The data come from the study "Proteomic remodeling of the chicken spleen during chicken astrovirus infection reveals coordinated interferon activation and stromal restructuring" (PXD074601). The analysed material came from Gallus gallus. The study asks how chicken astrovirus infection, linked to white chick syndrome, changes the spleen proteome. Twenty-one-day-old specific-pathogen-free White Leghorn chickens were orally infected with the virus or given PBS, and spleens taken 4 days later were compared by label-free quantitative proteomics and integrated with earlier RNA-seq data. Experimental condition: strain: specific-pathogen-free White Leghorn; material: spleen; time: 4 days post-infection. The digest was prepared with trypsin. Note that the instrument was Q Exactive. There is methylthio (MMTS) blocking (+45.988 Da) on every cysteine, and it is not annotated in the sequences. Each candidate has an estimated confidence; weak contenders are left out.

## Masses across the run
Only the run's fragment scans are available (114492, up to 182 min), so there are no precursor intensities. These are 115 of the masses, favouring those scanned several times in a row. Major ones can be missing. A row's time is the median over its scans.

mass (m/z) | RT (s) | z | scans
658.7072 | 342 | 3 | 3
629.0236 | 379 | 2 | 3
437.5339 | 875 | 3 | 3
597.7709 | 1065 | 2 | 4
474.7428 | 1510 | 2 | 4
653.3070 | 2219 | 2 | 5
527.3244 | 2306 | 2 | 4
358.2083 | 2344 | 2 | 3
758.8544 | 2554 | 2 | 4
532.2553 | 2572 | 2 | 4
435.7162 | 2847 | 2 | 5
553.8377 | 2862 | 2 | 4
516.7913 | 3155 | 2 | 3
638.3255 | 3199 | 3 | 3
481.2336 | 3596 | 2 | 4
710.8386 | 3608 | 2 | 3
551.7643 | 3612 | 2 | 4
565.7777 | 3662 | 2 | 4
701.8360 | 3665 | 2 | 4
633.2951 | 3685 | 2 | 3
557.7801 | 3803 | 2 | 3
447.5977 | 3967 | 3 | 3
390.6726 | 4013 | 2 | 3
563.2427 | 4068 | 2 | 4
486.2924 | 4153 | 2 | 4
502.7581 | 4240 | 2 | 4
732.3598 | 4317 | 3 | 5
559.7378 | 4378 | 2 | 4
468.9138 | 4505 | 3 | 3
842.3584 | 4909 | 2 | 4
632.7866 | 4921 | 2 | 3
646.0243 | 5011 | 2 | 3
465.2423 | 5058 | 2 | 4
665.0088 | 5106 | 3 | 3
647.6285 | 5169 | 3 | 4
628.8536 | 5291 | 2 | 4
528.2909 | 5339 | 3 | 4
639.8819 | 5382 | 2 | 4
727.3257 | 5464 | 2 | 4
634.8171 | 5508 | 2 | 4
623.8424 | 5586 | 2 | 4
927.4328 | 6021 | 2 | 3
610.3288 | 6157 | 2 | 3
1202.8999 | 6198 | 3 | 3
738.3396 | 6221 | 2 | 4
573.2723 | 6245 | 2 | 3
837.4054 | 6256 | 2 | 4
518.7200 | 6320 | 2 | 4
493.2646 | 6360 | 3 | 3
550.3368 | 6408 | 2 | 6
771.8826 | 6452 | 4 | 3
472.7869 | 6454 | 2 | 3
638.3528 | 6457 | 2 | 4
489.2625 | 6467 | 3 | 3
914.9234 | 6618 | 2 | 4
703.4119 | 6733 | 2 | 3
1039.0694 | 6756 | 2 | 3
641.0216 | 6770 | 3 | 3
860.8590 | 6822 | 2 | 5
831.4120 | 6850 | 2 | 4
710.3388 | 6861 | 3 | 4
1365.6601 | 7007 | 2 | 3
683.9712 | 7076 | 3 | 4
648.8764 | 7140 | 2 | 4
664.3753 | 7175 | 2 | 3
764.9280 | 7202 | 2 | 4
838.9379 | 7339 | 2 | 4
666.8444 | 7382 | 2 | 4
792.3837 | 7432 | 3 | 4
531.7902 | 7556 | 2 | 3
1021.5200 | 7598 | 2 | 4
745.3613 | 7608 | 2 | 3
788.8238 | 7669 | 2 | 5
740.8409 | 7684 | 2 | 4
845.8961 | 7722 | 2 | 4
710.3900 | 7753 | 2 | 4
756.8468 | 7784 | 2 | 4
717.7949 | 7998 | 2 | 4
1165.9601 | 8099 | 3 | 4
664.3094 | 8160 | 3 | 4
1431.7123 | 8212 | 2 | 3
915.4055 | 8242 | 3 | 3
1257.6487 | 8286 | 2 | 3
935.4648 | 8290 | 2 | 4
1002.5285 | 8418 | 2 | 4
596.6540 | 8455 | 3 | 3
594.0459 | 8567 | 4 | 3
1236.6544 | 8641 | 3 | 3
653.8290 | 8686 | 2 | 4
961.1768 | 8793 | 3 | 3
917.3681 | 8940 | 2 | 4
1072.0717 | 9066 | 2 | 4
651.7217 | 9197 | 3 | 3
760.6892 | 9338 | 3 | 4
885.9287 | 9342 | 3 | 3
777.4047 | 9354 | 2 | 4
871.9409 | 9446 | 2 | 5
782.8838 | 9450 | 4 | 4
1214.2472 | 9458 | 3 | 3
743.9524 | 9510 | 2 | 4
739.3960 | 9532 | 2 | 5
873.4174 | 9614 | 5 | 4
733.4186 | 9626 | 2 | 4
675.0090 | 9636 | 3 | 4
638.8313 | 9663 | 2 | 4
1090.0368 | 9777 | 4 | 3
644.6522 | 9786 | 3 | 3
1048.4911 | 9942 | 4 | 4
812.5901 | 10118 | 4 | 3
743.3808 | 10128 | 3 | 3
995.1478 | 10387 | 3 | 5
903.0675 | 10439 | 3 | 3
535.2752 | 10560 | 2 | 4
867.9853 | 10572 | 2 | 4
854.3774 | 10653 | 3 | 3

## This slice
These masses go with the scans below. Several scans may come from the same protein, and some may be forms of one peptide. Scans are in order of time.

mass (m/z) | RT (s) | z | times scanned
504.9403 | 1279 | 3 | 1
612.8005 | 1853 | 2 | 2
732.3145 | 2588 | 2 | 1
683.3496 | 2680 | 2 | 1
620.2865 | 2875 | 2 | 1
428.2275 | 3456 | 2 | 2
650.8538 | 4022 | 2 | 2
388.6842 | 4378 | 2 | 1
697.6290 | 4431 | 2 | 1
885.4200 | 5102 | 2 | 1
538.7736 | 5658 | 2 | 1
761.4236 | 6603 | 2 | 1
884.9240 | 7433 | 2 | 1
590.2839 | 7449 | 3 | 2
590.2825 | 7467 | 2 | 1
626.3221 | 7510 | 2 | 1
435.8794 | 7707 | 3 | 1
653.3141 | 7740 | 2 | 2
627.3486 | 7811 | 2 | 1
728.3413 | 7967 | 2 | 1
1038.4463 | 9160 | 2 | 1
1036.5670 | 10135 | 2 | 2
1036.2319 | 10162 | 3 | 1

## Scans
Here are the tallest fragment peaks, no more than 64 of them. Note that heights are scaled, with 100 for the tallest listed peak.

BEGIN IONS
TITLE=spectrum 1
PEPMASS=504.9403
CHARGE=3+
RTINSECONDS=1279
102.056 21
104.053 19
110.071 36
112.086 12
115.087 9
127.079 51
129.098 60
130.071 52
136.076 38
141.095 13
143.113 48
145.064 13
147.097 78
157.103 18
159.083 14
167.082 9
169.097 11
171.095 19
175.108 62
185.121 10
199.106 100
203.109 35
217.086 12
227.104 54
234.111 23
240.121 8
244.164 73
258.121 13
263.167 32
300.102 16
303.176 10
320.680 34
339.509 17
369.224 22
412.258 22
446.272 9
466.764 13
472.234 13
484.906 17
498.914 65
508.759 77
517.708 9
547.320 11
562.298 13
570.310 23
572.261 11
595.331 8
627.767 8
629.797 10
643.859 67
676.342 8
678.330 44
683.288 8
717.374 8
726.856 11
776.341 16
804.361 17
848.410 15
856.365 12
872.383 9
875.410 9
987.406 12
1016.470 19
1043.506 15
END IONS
Best match: TRMQSLRPEPAAR (0.45)
Source protein: Solute carrier family 25 member 28 (SLC25A28, A0A8V0ZV06), if the peptide is right
Interpreted peaks: {"320.68": "y6++", "102.06": "imm. E", "104.05": "imm. M", "112.09": "imm. R-NH3", "717.37": "b6"}

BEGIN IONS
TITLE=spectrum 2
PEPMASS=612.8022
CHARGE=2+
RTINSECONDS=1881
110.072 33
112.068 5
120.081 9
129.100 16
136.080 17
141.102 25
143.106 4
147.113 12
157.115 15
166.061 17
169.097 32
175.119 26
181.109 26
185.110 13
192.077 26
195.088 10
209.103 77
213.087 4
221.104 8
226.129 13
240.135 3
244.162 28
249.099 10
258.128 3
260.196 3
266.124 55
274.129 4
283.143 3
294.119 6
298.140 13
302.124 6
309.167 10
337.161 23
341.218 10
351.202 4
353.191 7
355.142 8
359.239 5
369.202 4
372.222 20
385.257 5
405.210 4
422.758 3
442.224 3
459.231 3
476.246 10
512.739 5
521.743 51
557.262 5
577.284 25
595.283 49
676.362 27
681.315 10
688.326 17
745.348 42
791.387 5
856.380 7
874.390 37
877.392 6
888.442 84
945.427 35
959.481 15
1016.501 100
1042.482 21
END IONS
Best match: AHGAPDTSELAR (0.99)
Source protein: Alpha-ketoglutarate dehydrogenase subunit 4 (MRPS36, A0A8V0Y857)
Interpreted peaks: {"1016.50": "y10", "888.44": "y8", "209.10": "b2", "266.12": "b3", "110.07": "imm. H", "169.10": "AP internal", "676.36": "y6", "175.12": "y1", "181.11": "a2", "141.10": "AP-CO internal", "577.28": "y11++", "337.16": "b4", "959.48": "y9", "195.09": "HG internal", "309.17": "a4", "359.24": "y3", "791.39": "y7", "213.09": "PD internal"}

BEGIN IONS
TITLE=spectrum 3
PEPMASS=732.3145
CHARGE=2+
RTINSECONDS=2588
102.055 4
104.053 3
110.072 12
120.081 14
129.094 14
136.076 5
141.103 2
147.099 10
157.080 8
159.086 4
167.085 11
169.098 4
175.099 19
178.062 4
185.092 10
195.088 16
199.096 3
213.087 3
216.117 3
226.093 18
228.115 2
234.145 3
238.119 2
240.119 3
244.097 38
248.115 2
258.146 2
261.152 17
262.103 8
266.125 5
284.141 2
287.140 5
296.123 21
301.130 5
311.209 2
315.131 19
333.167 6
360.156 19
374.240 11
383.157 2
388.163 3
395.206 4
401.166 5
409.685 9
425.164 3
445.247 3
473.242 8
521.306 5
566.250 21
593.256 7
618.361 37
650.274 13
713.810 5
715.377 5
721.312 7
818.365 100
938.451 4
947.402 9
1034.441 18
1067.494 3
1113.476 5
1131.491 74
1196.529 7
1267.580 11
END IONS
Best match: SSSAPSEPAGPACTR (0.99)
Source protein: Reticulon (RTN3, Q6IFY8)
Interpreted peaks: {"818.37": "y8", "1131.49": "y11", "566.25": "y11++", "315.13": "b4-H2O", "1034.44": "y10", "650.27": "y6", "185.09": "PS internal", "947.40": "y9", "409.69": "y8++", "262.10": "b3", "593.26": "y5", "721.31": "y7", "1113.48": "y11-H2O", "102.06": "imm. E", "169.10": "AP internal", "425.16": "y3", "141.10": "AP-CO internal"}

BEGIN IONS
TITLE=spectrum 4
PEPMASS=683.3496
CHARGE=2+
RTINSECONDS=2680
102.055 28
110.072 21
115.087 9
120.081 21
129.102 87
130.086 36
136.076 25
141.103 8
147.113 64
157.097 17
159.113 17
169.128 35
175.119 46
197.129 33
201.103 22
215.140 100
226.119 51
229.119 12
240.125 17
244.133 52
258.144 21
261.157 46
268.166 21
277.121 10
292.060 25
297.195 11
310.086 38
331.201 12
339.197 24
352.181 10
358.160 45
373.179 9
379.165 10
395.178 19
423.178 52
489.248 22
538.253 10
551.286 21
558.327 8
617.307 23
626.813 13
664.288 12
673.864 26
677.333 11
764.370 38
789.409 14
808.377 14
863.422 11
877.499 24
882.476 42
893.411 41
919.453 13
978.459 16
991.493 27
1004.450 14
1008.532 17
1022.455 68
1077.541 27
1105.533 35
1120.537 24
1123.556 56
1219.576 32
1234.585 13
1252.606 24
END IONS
Best match: LEDMYRPTVNK (0.90)
Source protein: WD repeat-containing protein 91 (WDR91, Q5ZLL7)
Interpreted peaks: {"215.14": "a2", "129.10": "y1-H2O", "147.11": "y1", "1123.56": "y9", "244.13": "y2-NH3", "261.16": "y2", "358.16": "b3", "130.09": "y1-NH3", "1105.53": "b9", "1219.58": "b10", "102.06": "imm. E", "1077.54": "a9", "991.49": "y8-NH3", "136.08": "imm. Y", "877.50": "y7", "1252.61": "y10", "1008.53": "y8", "808.38": "b6", "626.81": "y10++", "1234.59": "y10-H2O", "558.33": "y5"}

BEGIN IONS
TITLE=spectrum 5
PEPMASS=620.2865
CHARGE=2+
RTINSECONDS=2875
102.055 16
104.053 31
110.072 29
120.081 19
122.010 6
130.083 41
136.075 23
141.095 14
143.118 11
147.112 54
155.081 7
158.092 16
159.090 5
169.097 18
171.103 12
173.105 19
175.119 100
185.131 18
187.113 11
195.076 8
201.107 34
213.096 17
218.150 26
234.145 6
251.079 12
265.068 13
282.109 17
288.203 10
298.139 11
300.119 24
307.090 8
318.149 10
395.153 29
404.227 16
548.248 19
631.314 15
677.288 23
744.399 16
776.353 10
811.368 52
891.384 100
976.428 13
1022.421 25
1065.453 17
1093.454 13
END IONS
Best match: REFDEVDMAK (0.99)
Source protein: ADP-ribosylhydrolase ARH3 (ADPRS, Q5ZI51)
Interpreted peaks: {"891.38": "b7", "147.11": "y1", "104.05": "imm. M", "218.15": "y2", "1022.42": "b8", "677.29": "b5", "120.08": "imm. F", "548.25": "b4", "1065.45": "y9-H2O", "102.06": "imm. E", "1093.45": "b9", "776.35": "b6"}

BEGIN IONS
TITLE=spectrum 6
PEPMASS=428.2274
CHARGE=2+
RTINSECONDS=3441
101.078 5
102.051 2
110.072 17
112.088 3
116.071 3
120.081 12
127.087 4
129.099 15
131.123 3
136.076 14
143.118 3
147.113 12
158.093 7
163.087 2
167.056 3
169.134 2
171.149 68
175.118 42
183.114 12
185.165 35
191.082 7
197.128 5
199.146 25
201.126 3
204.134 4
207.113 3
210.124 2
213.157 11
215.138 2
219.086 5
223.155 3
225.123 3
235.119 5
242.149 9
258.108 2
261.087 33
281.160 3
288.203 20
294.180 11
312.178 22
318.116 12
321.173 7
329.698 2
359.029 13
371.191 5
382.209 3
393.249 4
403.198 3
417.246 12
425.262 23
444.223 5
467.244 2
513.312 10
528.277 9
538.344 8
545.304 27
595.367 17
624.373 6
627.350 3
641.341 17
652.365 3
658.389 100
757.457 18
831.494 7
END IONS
Best match: no confident match

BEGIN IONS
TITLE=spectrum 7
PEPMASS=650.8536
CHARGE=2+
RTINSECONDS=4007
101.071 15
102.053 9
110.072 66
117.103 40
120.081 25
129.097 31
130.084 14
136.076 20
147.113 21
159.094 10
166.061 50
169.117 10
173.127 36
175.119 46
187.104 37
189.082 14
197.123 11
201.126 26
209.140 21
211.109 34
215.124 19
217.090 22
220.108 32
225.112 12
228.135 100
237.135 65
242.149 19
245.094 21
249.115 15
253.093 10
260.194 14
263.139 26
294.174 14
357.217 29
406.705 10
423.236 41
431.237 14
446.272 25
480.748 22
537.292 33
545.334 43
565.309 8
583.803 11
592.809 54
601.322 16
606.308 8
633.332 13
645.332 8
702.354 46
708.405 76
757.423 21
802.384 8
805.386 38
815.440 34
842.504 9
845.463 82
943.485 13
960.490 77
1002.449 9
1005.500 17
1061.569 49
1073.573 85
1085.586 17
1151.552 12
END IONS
Best match: VQIDHYVSIAR (0.99)
Source protein: Reticulon (RTN3, Q6IFY8)
Interpreted peaks: {"228.14": "b2", "1073.57": "y9", "845.46": "y7", "960.49": "y8", "708.41": "y6", "110.07": "imm. H", "592.81": "y10-NH3++", "175.12": "y1", "423.24": "y7++", "211.11": "b2-NH3", "537.29": "y9++", "263.14": "YV internal", "446.27": "y4", "480.75": "y8++", "136.08": "imm. Y", "242.15": "QI internal", "601.32": "y10++", "101.07": "imm. Q", "253.09": "DH internal"}

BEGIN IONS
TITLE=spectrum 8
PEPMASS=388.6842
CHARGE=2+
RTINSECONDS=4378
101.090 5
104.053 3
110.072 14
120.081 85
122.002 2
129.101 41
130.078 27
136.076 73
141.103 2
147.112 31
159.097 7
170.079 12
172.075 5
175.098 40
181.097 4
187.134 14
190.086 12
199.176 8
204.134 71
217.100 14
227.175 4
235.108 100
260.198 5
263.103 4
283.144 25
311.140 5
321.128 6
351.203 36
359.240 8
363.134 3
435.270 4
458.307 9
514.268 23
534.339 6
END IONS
Best match: none found

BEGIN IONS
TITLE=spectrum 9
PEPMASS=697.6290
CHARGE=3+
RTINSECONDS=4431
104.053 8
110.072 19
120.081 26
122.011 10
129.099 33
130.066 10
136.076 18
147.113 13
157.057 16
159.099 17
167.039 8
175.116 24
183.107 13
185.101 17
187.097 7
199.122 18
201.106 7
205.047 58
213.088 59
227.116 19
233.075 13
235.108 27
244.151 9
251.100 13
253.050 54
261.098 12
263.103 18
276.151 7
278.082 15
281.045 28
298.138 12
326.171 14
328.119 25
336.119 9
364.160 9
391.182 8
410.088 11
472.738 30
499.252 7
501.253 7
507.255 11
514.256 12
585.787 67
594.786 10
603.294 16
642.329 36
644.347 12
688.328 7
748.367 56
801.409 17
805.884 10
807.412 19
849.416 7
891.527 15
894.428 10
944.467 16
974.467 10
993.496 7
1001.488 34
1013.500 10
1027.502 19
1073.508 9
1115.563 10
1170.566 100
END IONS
Best match: CMEADPDIPEHYNNLQR (0.99)
Source protein: ADP-ribosylhydrolase ARH3 (ADPRS, Q5ZI51)
Interpreted peaks: {"1170.57": "y9", "585.79": "y9++", "213.09": "DP internal", "748.37": "y12++", "253.05": "a2", "642.33": "y10++", "472.74": "y7++", "281.05": "b2", "175.12": "y1", "807.41": "y6", "110.07": "imm. H", "136.08": "imm. Y", "944.47": "y7", "326.17": "PDI internal", "644.35": "y5", "410.09": "b3", "122.01": "a1", "805.88": "y13++", "1073.51": "y8", "364.16": "PEH internal", "104.05": "imm. M"}

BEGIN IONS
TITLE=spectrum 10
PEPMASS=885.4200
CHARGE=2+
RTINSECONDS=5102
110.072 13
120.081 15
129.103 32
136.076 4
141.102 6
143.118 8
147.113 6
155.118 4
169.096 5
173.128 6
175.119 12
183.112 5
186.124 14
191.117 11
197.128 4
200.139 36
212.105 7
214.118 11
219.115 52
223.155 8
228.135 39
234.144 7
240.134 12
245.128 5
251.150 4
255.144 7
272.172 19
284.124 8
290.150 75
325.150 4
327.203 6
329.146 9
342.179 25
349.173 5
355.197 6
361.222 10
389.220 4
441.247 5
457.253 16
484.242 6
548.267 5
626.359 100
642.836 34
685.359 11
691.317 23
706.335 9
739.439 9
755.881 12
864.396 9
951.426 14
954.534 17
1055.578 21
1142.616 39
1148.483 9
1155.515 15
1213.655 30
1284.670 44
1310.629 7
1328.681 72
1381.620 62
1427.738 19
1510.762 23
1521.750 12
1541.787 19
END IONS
Best match: AFAVPEGFSSASAAQDSK (0.99)
Source protein: Eukaryotic translation initiation factor 2D (EIF2D, A0A8V1A2B9)
Interpreted peaks: {"290.15": "b3", "1381.62": "y14", "219.12": "b2", "129.10": "y1-H2O", "691.32": "y14++", "120.08": "imm. F", "1155.52": "y12", "951.43": "y10", "191.12": "a2", "361.22": "a4", "864.40": "y9", "706.34": "y7", "284.12": "PEG internal", "234.14": "y2", "147.11": "y1", "349.17": "y3", "548.27": "y5", "389.22": "b4"}

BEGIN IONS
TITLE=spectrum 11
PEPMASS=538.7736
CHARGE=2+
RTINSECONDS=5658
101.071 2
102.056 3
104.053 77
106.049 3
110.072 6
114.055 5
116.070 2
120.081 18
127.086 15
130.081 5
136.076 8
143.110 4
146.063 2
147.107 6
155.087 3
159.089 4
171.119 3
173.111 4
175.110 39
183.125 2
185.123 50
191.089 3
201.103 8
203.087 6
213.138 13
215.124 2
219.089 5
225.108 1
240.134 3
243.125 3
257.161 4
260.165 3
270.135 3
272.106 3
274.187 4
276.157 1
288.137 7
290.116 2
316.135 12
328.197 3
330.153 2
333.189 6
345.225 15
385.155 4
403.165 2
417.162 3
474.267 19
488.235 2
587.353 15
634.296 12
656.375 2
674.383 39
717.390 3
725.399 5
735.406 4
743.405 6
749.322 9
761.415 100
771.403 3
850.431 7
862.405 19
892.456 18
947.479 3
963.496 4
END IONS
Best match: [Acetyl]-AAMSSLEAVR (0.99)
Source protein: Alpha tropomyosin of brain (alpha-fTM, Q91005)
Interpreted peaks: {"761.42": "y7", "104.05": "imm. M", "674.38": "y6", "474.27": "y4", "892.46": "y8", "587.35": "y5", "345.23": "y3", "316.14": "b3", "288.14": "a3", "743.41": "y7-H2O", "203.09": "AM internal", "114.06": "b1", "274.19": "y2", "963.50": "y9", "385.16": "b4-H2O", "257.16": "y2-NH3", "102.06": "imm. E", "328.20": "y3-NH3", "272.11": "AMS-H2O internal", "403.17": "b4", "290.12": "AMS internal", "656.38": "y6-H2O"}

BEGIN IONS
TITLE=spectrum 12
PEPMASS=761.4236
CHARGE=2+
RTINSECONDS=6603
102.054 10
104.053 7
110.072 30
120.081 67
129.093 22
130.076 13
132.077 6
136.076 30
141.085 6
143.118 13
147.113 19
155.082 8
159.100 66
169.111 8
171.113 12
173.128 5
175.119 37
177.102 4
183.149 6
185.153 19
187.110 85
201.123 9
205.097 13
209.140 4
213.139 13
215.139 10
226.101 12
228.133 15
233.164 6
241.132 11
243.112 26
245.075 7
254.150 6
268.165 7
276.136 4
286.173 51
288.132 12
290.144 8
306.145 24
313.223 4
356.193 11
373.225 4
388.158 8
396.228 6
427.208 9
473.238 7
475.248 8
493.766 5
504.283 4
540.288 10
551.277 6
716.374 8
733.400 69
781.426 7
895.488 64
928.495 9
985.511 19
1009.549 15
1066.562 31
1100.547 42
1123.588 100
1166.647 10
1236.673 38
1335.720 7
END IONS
Best match: SVVIGGLYPGIQYR (0.99)
Source protein: Roundabout guidance receptor 2 (ROBO2, A0A8V0XXL6)
Interpreted peaks: {"1123.59": "y10", "187.11": "b2", "733.40": "y6", "286.17": "b3", "1236.67": "y11", "175.12": "y1", "1066.56": "y9", "136.08": "imm. Y", "228.13": "IGG internal", "1009.55": "y8", "143.12": "IG-CO internal", "171.11": "IG internal", "1166.65": "b12-H2O", "716.37": "y6-NH3", "155.08": "PG internal", "268.17": "b3-H2O", "1335.72": "y12"}

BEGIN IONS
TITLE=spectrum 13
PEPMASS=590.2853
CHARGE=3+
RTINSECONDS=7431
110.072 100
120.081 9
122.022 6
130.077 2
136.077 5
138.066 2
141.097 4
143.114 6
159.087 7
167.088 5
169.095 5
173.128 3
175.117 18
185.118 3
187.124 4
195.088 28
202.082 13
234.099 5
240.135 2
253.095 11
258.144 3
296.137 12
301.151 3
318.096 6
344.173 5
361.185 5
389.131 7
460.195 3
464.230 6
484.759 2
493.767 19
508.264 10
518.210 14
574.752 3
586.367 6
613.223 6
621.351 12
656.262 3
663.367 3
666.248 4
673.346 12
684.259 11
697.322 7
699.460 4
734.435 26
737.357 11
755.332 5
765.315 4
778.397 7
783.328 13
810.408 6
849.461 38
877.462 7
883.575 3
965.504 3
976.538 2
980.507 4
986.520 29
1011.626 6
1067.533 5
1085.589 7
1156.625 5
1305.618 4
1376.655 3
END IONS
Best match: HGTPACAVHDLIFWR (0.99)
Source protein: Reticulon (RTN3, Q6IFY8)
Interpreted peaks: {"110.07": "imm. H", "849.46": "y6", "986.52": "y7", "195.09": "b2", "734.44": "y5", "493.77": "y7++", "175.12": "y1", "518.21": "b10++", "783.33": "b8", "296.14": "b3", "621.35": "y4", "684.26": "b7", "253.10": "HD internal", "737.36": "y12++", "508.26": "y3", "120.08": "imm. F", "389.13": "PACA internal", "1085.59": "y8", "464.23": "b5", "613.22": "b6", "318.10": "PAC internal", "755.33": "a8", "1156.63": "y9", "344.17": "y2-NH3", "1305.62": "y10", "666.25": "b7-H2O", "765.32": "b8-H2O", "574.75": "b11++", "656.26": "a7", "1376.66": "y11", "484.76": "y7-H2O++"}
Probable second peptide in the scan: SNVVDMLIMR, 2+, precursor 589.31. Ions: b2 202.08, b3 301.15, y5 663.37, y6 778.40, y7 877.46, y8 976.54

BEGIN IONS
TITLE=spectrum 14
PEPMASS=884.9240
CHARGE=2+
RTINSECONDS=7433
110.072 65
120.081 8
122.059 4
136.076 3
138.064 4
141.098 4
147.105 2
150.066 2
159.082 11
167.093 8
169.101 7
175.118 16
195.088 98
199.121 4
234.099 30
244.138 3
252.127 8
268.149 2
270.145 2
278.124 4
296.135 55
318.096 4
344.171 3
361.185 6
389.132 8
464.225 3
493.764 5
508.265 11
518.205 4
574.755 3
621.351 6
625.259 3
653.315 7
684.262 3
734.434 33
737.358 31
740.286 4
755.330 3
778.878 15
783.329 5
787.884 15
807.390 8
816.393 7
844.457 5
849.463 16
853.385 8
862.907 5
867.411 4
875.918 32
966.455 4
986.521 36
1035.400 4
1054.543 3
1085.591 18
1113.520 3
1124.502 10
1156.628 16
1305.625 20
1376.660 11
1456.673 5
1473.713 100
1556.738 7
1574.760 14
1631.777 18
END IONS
Same neutral mass as scan 13, at another charge and at about the same time. The peaks in common include scan 13's y6, y7, y7++, y8, y9, y10, y11 and y12++.
Best match: HGTPACAVHDLIFWR (0.99)
Source protein: Reticulon (RTN3, Q6IFY8)
Interpreted peaks: {"1473.71": "y12", "195.09": "b2", "110.07": "imm. H", "296.14": "b3", "986.52": "y7", "734.43": "y5", "875.92": "precursor-H2O++", "737.36": "y12++", "1305.63": "y10", "1085.59": "y8", "1631.78": "y14", "175.12": "y1", "849.46": "y6", "1156.63": "y9", "778.88": "y13-H2O++", "787.88": "y13++", "1574.76": "y13", "1376.66": "y11", "508.27": "y3", "389.13": "PACA internal", "807.39": "y14-H2O++", "120.08": "imm. F", "167.09": "a2", "816.39": "y14++", "1556.74": "y13-H2O", "653.32": "y10++", "621.35": "y4", "1456.67": "y12-NH3", "783.33": "b8", "493.76": "y7++", "318.10": "PAC internal", "518.21": "b10++", "278.12": "b3-H2O", "684.26": "b7", "755.33": "a8", "574.76": "b11++", "464.23": "b5", "344.17": "y2-NH3", "625.26": "PACAVH internal", "270.15": "TPA internal"}

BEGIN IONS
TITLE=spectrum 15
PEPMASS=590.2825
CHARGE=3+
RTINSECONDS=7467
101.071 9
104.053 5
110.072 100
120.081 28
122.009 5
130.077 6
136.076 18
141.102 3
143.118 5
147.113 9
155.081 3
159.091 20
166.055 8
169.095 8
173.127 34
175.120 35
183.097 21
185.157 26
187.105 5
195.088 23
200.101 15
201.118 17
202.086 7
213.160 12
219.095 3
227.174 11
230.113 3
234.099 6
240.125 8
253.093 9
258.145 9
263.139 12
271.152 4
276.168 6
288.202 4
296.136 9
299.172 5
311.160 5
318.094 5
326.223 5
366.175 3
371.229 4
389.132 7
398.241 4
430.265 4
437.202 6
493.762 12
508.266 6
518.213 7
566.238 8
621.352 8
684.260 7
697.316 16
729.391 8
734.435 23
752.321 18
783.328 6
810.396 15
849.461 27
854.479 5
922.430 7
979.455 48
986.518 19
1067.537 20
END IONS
Same neutral mass as scan 14, in a different charge state. The peaks in common include that scan's b10++, y1, y3, y4, y5, y6, y7 and y7++.
Best match: HGTPACAVHDLIFWR (0.99)
Source protein: Reticulon (RTN3, Q6IFY8)
Interpreted peaks: {"110.07": "imm. H", "175.12": "y1", "120.08": "imm. F", "849.46": "y6", "195.09": "b2", "734.44": "y5", "159.09": "imm. W", "986.52": "y7", "493.76": "y7++", "227.17": "LI internal", "253.09": "HD internal", "296.14": "b3", "621.35": "y4", "389.13": "PACA internal", "684.26": "b7", "518.21": "b10++", "508.27": "y3", "783.33": "b8", "318.09": "PAC internal", "366.18": "HDL internal"}

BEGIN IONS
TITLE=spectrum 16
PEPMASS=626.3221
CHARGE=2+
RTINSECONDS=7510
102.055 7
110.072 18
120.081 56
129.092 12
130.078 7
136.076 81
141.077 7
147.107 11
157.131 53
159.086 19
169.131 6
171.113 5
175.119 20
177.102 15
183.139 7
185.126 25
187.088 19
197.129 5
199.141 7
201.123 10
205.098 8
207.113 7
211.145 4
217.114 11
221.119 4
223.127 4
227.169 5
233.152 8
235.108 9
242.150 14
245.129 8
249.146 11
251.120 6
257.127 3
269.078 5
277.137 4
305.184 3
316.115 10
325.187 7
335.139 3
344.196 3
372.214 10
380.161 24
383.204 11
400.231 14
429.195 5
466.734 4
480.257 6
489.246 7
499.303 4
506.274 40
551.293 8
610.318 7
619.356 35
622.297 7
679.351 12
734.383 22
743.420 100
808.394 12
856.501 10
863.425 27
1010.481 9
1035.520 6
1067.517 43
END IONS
Best match: ALGFEDLPFSR (0.99)
Source protein: ADP-ribosylhydrolase ARH3 (ADPRS, Q5ZI51)
Interpreted peaks: {"120.08": "imm. F", "157.13": "a2", "1067.52": "y9", "506.27": "y4", "619.36": "y5", "863.43": "y7", "185.13": "b2", "734.38": "y6", "175.12": "y1", "242.15": "b3", "102.06": "imm. E", "489.25": "y4-NH3"}

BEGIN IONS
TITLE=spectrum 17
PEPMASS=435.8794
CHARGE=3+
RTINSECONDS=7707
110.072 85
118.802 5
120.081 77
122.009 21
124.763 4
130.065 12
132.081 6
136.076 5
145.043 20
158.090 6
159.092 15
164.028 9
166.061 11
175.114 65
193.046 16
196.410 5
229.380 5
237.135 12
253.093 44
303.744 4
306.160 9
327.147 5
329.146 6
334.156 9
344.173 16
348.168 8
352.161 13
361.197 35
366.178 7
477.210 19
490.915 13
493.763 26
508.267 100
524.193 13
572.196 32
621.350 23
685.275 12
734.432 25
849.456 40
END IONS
Compared with scan 15, the neutral mass is about 463.21 Da lighter. The peaks in common include scan 15's y3, y4, y5, y6 and y7++.
Best match: CAVHDLIFWR (0.99)
Source protein: Reticulon (RTN3, Q6IFY8)
Interpreted peaks: {"508.27": "y3", "110.07": "imm. H", "120.08": "imm. F", "253.09": "HD internal", "849.46": "y6", "361.20": "y2", "572.20": "b5", "493.76": "y7++", "734.43": "y5", "621.35": "y4", "122.01": "a1", "344.17": "y2-NH3", "193.05": "a2", "159.09": "imm. W", "352.16": "VHD internal", "685.28": "b6", "237.14": "VH internal", "306.16": "FW-CO internal", "334.16": "FW internal", "366.18": "HDL internal", "158.09": "y1-NH3"}

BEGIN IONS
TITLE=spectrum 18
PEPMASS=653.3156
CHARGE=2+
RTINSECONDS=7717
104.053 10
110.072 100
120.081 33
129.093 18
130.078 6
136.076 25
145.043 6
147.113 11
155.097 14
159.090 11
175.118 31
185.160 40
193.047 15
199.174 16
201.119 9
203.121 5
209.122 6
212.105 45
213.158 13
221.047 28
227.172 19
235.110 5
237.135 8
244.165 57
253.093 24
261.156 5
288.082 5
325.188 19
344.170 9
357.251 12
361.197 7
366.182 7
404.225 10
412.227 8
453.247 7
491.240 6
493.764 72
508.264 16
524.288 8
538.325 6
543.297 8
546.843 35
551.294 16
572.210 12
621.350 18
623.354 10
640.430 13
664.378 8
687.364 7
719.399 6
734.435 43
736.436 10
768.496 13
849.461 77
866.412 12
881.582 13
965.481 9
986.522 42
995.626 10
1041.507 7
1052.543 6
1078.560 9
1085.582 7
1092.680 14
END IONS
The same neutral mass as scan 17, in a different charge state and at about the same time. Recurring here: scan 17's y2, y3, y4, y5, y6 and y7++.
Best match: CAVHDLIFWR (0.99)
Source protein: Reticulon (RTN3, Q6IFY8)
Interpreted peaks: {"110.07": "imm. H", "849.46": "y6", "493.76": "y7++", "734.44": "y5", "986.52": "y7", "120.08": "imm. F", "175.12": "y1", "253.09": "HD internal", "621.35": "y4", "508.26": "y3", "193.05": "a2", "159.09": "imm. W", "344.17": "y2-NH3", "237.14": "VH internal", "543.30": "y8++", "1085.58": "y8", "361.20": "y2", "491.24": "y3-NH3"}

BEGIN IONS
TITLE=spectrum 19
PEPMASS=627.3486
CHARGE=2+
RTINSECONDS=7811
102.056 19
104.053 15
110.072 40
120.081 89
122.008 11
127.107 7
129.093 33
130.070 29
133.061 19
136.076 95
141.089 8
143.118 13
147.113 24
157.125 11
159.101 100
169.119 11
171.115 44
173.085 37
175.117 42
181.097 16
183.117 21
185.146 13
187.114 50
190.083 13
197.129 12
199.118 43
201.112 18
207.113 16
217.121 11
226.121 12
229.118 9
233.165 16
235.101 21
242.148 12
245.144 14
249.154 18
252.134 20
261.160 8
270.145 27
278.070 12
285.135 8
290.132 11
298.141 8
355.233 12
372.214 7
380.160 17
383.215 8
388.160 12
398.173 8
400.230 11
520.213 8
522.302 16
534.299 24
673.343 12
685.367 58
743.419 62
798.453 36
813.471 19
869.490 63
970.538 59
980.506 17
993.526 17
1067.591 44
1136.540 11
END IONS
Best match: SVPTAIYSFLR (0.99)
Source protein: ADP-ribosylhydrolase ARH3 (ADPRS, Q5ZI51)
Interpreted peaks: {"136.08": "imm. Y", "120.08": "imm. F", "869.49": "y7", "970.54": "y8", "685.37": "y5", "1067.59": "y9", "175.12": "y1", "798.45": "y6", "270.15": "PTA internal", "534.30": "y9++", "252.13": "PTA-H2O internal", "380.16": "YSF-H2O internal", "522.30": "y4", "398.17": "YSF internal"}

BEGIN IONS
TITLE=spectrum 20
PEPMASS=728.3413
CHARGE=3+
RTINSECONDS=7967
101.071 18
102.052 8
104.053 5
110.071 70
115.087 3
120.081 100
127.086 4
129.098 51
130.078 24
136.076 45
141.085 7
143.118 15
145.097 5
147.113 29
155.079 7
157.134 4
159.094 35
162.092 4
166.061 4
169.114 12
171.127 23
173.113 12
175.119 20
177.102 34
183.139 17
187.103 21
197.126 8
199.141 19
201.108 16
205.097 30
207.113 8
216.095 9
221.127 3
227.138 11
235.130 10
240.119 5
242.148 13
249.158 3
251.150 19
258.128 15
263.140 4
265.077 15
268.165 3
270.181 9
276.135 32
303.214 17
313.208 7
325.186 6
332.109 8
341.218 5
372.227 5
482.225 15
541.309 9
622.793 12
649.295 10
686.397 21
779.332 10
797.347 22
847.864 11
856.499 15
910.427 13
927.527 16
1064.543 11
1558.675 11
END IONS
Best match: GFAVLHTYMDHLWEYGDK picked at isotope +1 (0.90)
Source protein: Eukaryotic translation initiation factor 2D (EIF2D, A0A8V1A2B9)
Interpreted peaks: {"120.08": "imm. F", "110.07": "imm. H", "136.08": "imm. Y", "159.09": "imm. W", "177.10": "a2", "276.14": "b3", "205.10": "b2", "147.11": "y1", "797.35": "y6", "251.15": "LH internal", "482.23": "y4", "910.43": "y7", "847.86": "y13++", "779.33": "y12++", "104.05": "imm. M"}

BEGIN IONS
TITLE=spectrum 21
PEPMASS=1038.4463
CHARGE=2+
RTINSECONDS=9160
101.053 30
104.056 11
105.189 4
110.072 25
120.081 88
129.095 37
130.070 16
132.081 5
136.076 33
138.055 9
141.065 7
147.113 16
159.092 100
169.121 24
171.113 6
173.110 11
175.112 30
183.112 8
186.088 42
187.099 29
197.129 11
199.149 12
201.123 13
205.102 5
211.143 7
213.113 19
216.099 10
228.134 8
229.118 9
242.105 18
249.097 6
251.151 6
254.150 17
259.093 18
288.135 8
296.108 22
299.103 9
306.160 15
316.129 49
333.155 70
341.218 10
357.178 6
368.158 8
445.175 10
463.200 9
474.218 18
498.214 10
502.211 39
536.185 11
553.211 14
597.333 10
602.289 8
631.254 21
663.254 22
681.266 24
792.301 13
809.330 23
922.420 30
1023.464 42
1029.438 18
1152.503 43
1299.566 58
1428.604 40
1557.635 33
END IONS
Best match: QGFWEEFETLQQQECK (0.99)
Source protein: Tyrosine-protein phosphatase non-receptor type 11 (PTPN11, Q90687)
Interpreted peaks: {"159.09": "imm. W", "120.08": "imm. F", "333.16": "b3", "1299.57": "y10", "316.13": "b3-NH3", "1152.50": "y9", "1023.46": "y8", "186.09": "b2", "1428.60": "y11", "502.21": "b4-NH3", "1557.64": "y12", "922.42": "y7", "681.27": "y5", "809.33": "y6", "296.11": "y2", "663.25": "y5-H2O", "631.25": "b5-NH3", "1029.44": "precursor-H2O++", "259.09": "EE internal", "147.11": "y1", "553.21": "y4", "792.30": "y6-NH3", "536.19": "y4-NH3", "445.18": "WEE internal", "463.20": "FWE internal"}

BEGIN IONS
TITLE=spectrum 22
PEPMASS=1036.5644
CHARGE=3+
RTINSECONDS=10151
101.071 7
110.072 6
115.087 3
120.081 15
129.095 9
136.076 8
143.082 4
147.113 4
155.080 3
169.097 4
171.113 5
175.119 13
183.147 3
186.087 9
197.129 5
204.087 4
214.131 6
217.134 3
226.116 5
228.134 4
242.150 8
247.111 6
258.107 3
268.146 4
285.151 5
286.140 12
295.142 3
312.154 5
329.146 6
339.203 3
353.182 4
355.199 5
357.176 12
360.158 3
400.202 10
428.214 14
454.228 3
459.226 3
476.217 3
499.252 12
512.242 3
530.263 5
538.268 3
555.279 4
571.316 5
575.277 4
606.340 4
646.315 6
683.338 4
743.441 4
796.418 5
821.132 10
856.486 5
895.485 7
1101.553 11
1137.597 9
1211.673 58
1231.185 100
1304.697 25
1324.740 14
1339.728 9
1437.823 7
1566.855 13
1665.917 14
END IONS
Best match: ADVAAAFPGLSAEQLVELIPNKEELNVIR picked at isotope +1 (0.90)
Source protein: Eukaryotic translation initiation factor 2D (EIF2D, A0A8V1A2B9)
Interpreted peaks: {"1231.19": "y22++", "1211.67": "y10", "120.08": "imm. F", "428.21": "b5", "175.12": "y1", "357.18": "b4", "286.14": "b3", "499.25": "b6", "242.15": "QL internal", "101.07": "imm. Q", "329.15": "AEQ internal", "646.32": "b7", "355.20": "PGLS internal", "171.11": "VA internal", "743.44": "y6", "555.28": "PGLSAE internal", "606.34": "y10++", "143.08": "AA internal", "228.13": "LN internal", "258.11": "EQ internal", "155.08": "PG internal", "115.09": "AA-CO internal"}

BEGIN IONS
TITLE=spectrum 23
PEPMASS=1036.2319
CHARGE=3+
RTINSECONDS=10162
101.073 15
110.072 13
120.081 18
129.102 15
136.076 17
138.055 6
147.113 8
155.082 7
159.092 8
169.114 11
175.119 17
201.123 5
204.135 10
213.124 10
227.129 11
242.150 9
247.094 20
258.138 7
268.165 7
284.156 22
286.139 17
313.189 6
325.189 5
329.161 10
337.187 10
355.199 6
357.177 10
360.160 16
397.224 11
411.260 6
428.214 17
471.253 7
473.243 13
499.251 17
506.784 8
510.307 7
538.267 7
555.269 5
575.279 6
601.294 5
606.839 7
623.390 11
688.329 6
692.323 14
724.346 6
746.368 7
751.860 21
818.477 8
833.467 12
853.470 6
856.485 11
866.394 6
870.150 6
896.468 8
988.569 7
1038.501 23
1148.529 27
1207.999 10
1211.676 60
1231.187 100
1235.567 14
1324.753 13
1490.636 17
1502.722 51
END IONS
Best match: ADVAAAFPGLSAEQLVELIPNKEELNVIR (0.90)
Source protein: Eukaryotic translation initiation factor 2D (EIF2D, A0A8V1A2B9)
Interpreted peaks: {"1231.19": "y22++", "1211.68": "y10", "120.08": "imm. F", "499.25": "b6", "175.12": "y1", "286.14": "b3", "428.21": "b5", "1324.75": "y11", "357.18": "b4", "242.15": "VAA internal", "471.25": "a6", "268.17": "PGL internal", "313.19": "VAAA internal", "355.20": "PGLS internal", "325.19": "IPN internal"}

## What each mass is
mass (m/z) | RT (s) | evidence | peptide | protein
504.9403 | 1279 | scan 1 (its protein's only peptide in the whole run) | TRMQSLRPEPAAR (only a guess) | SLC25A28, if the peptide is right (rests on one peptide)
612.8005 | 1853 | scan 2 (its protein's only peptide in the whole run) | AHGAPDTSELAR | MRPS36 (rests on one peptide)
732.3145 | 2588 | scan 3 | SSSAPSEPAGPACTR | RTN3
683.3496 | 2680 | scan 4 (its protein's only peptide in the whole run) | LEDMYRPTVNK | WDR91 (rests on one peptide)
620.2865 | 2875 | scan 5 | REFDEVDMAK | ADPRS
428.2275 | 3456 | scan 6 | not assigned | -
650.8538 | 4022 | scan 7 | VQIDHYVSIAR | RTN3
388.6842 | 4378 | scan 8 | not assigned | -
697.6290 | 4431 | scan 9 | CMEADPDIPEHYNNLQR | ADPRS
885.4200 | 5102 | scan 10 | AFAVPEGFSSASAAQDSK | EIF2D
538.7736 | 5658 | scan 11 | [Acetyl]-AAMSSLEAVR | alpha-fTM
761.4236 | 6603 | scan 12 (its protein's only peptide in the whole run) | SVVIGGLYPGIQYR | ROBO2 (rests on one peptide)
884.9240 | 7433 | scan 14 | HGTPACAVHDLIFWR | RTN3
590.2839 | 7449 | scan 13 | HGTPACAVHDLIFWR | RTN3
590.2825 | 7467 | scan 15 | HGTPACAVHDLIFWR | RTN3
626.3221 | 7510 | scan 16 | ALGFEDLPFSR | ADPRS
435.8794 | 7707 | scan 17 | CAVHDLIFWR | RTN3
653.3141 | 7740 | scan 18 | CAVHDLIFWR | RTN3
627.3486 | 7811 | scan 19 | SVPTAIYSFLR | ADPRS
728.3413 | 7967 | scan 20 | GFAVLHTYMDHLWEYGDK picked at isotope +1 | EIF2D
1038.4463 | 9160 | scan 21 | QGFWEEFETLQQQECK | PTPN11
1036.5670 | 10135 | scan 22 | ADVAAAFPGLSAEQLVELIPNKEELNVIR picked at isotope +1 | EIF2D
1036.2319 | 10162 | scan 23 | ADVAAAFPGLSAEQLVELIPNKEELNVIR | EIF2D

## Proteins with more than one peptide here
- Scans 3, 7, 13, 14, 15, 17 and 18: 4 peptides of Reticulon (RTN3, Q6IFY8). These scans cover residues 13-42 and 190-200 of its 202 residues.
- Scans 5, 9, 16 and 19: 4 peptides of ADP-ribosylhydrolase ARH3 (ADPRS, Q5ZI51). These scans cover residues 96-105, 237-247 and 279-306 of its 367 residues.
- Scans 10, 20, 22 and 23: 3 peptides of Eukaryotic translation initiation factor 2D (EIF2D, A0A8V1A2B9). These scans cover residues 24-52, 165-182 and 366-383 of its 598 residues.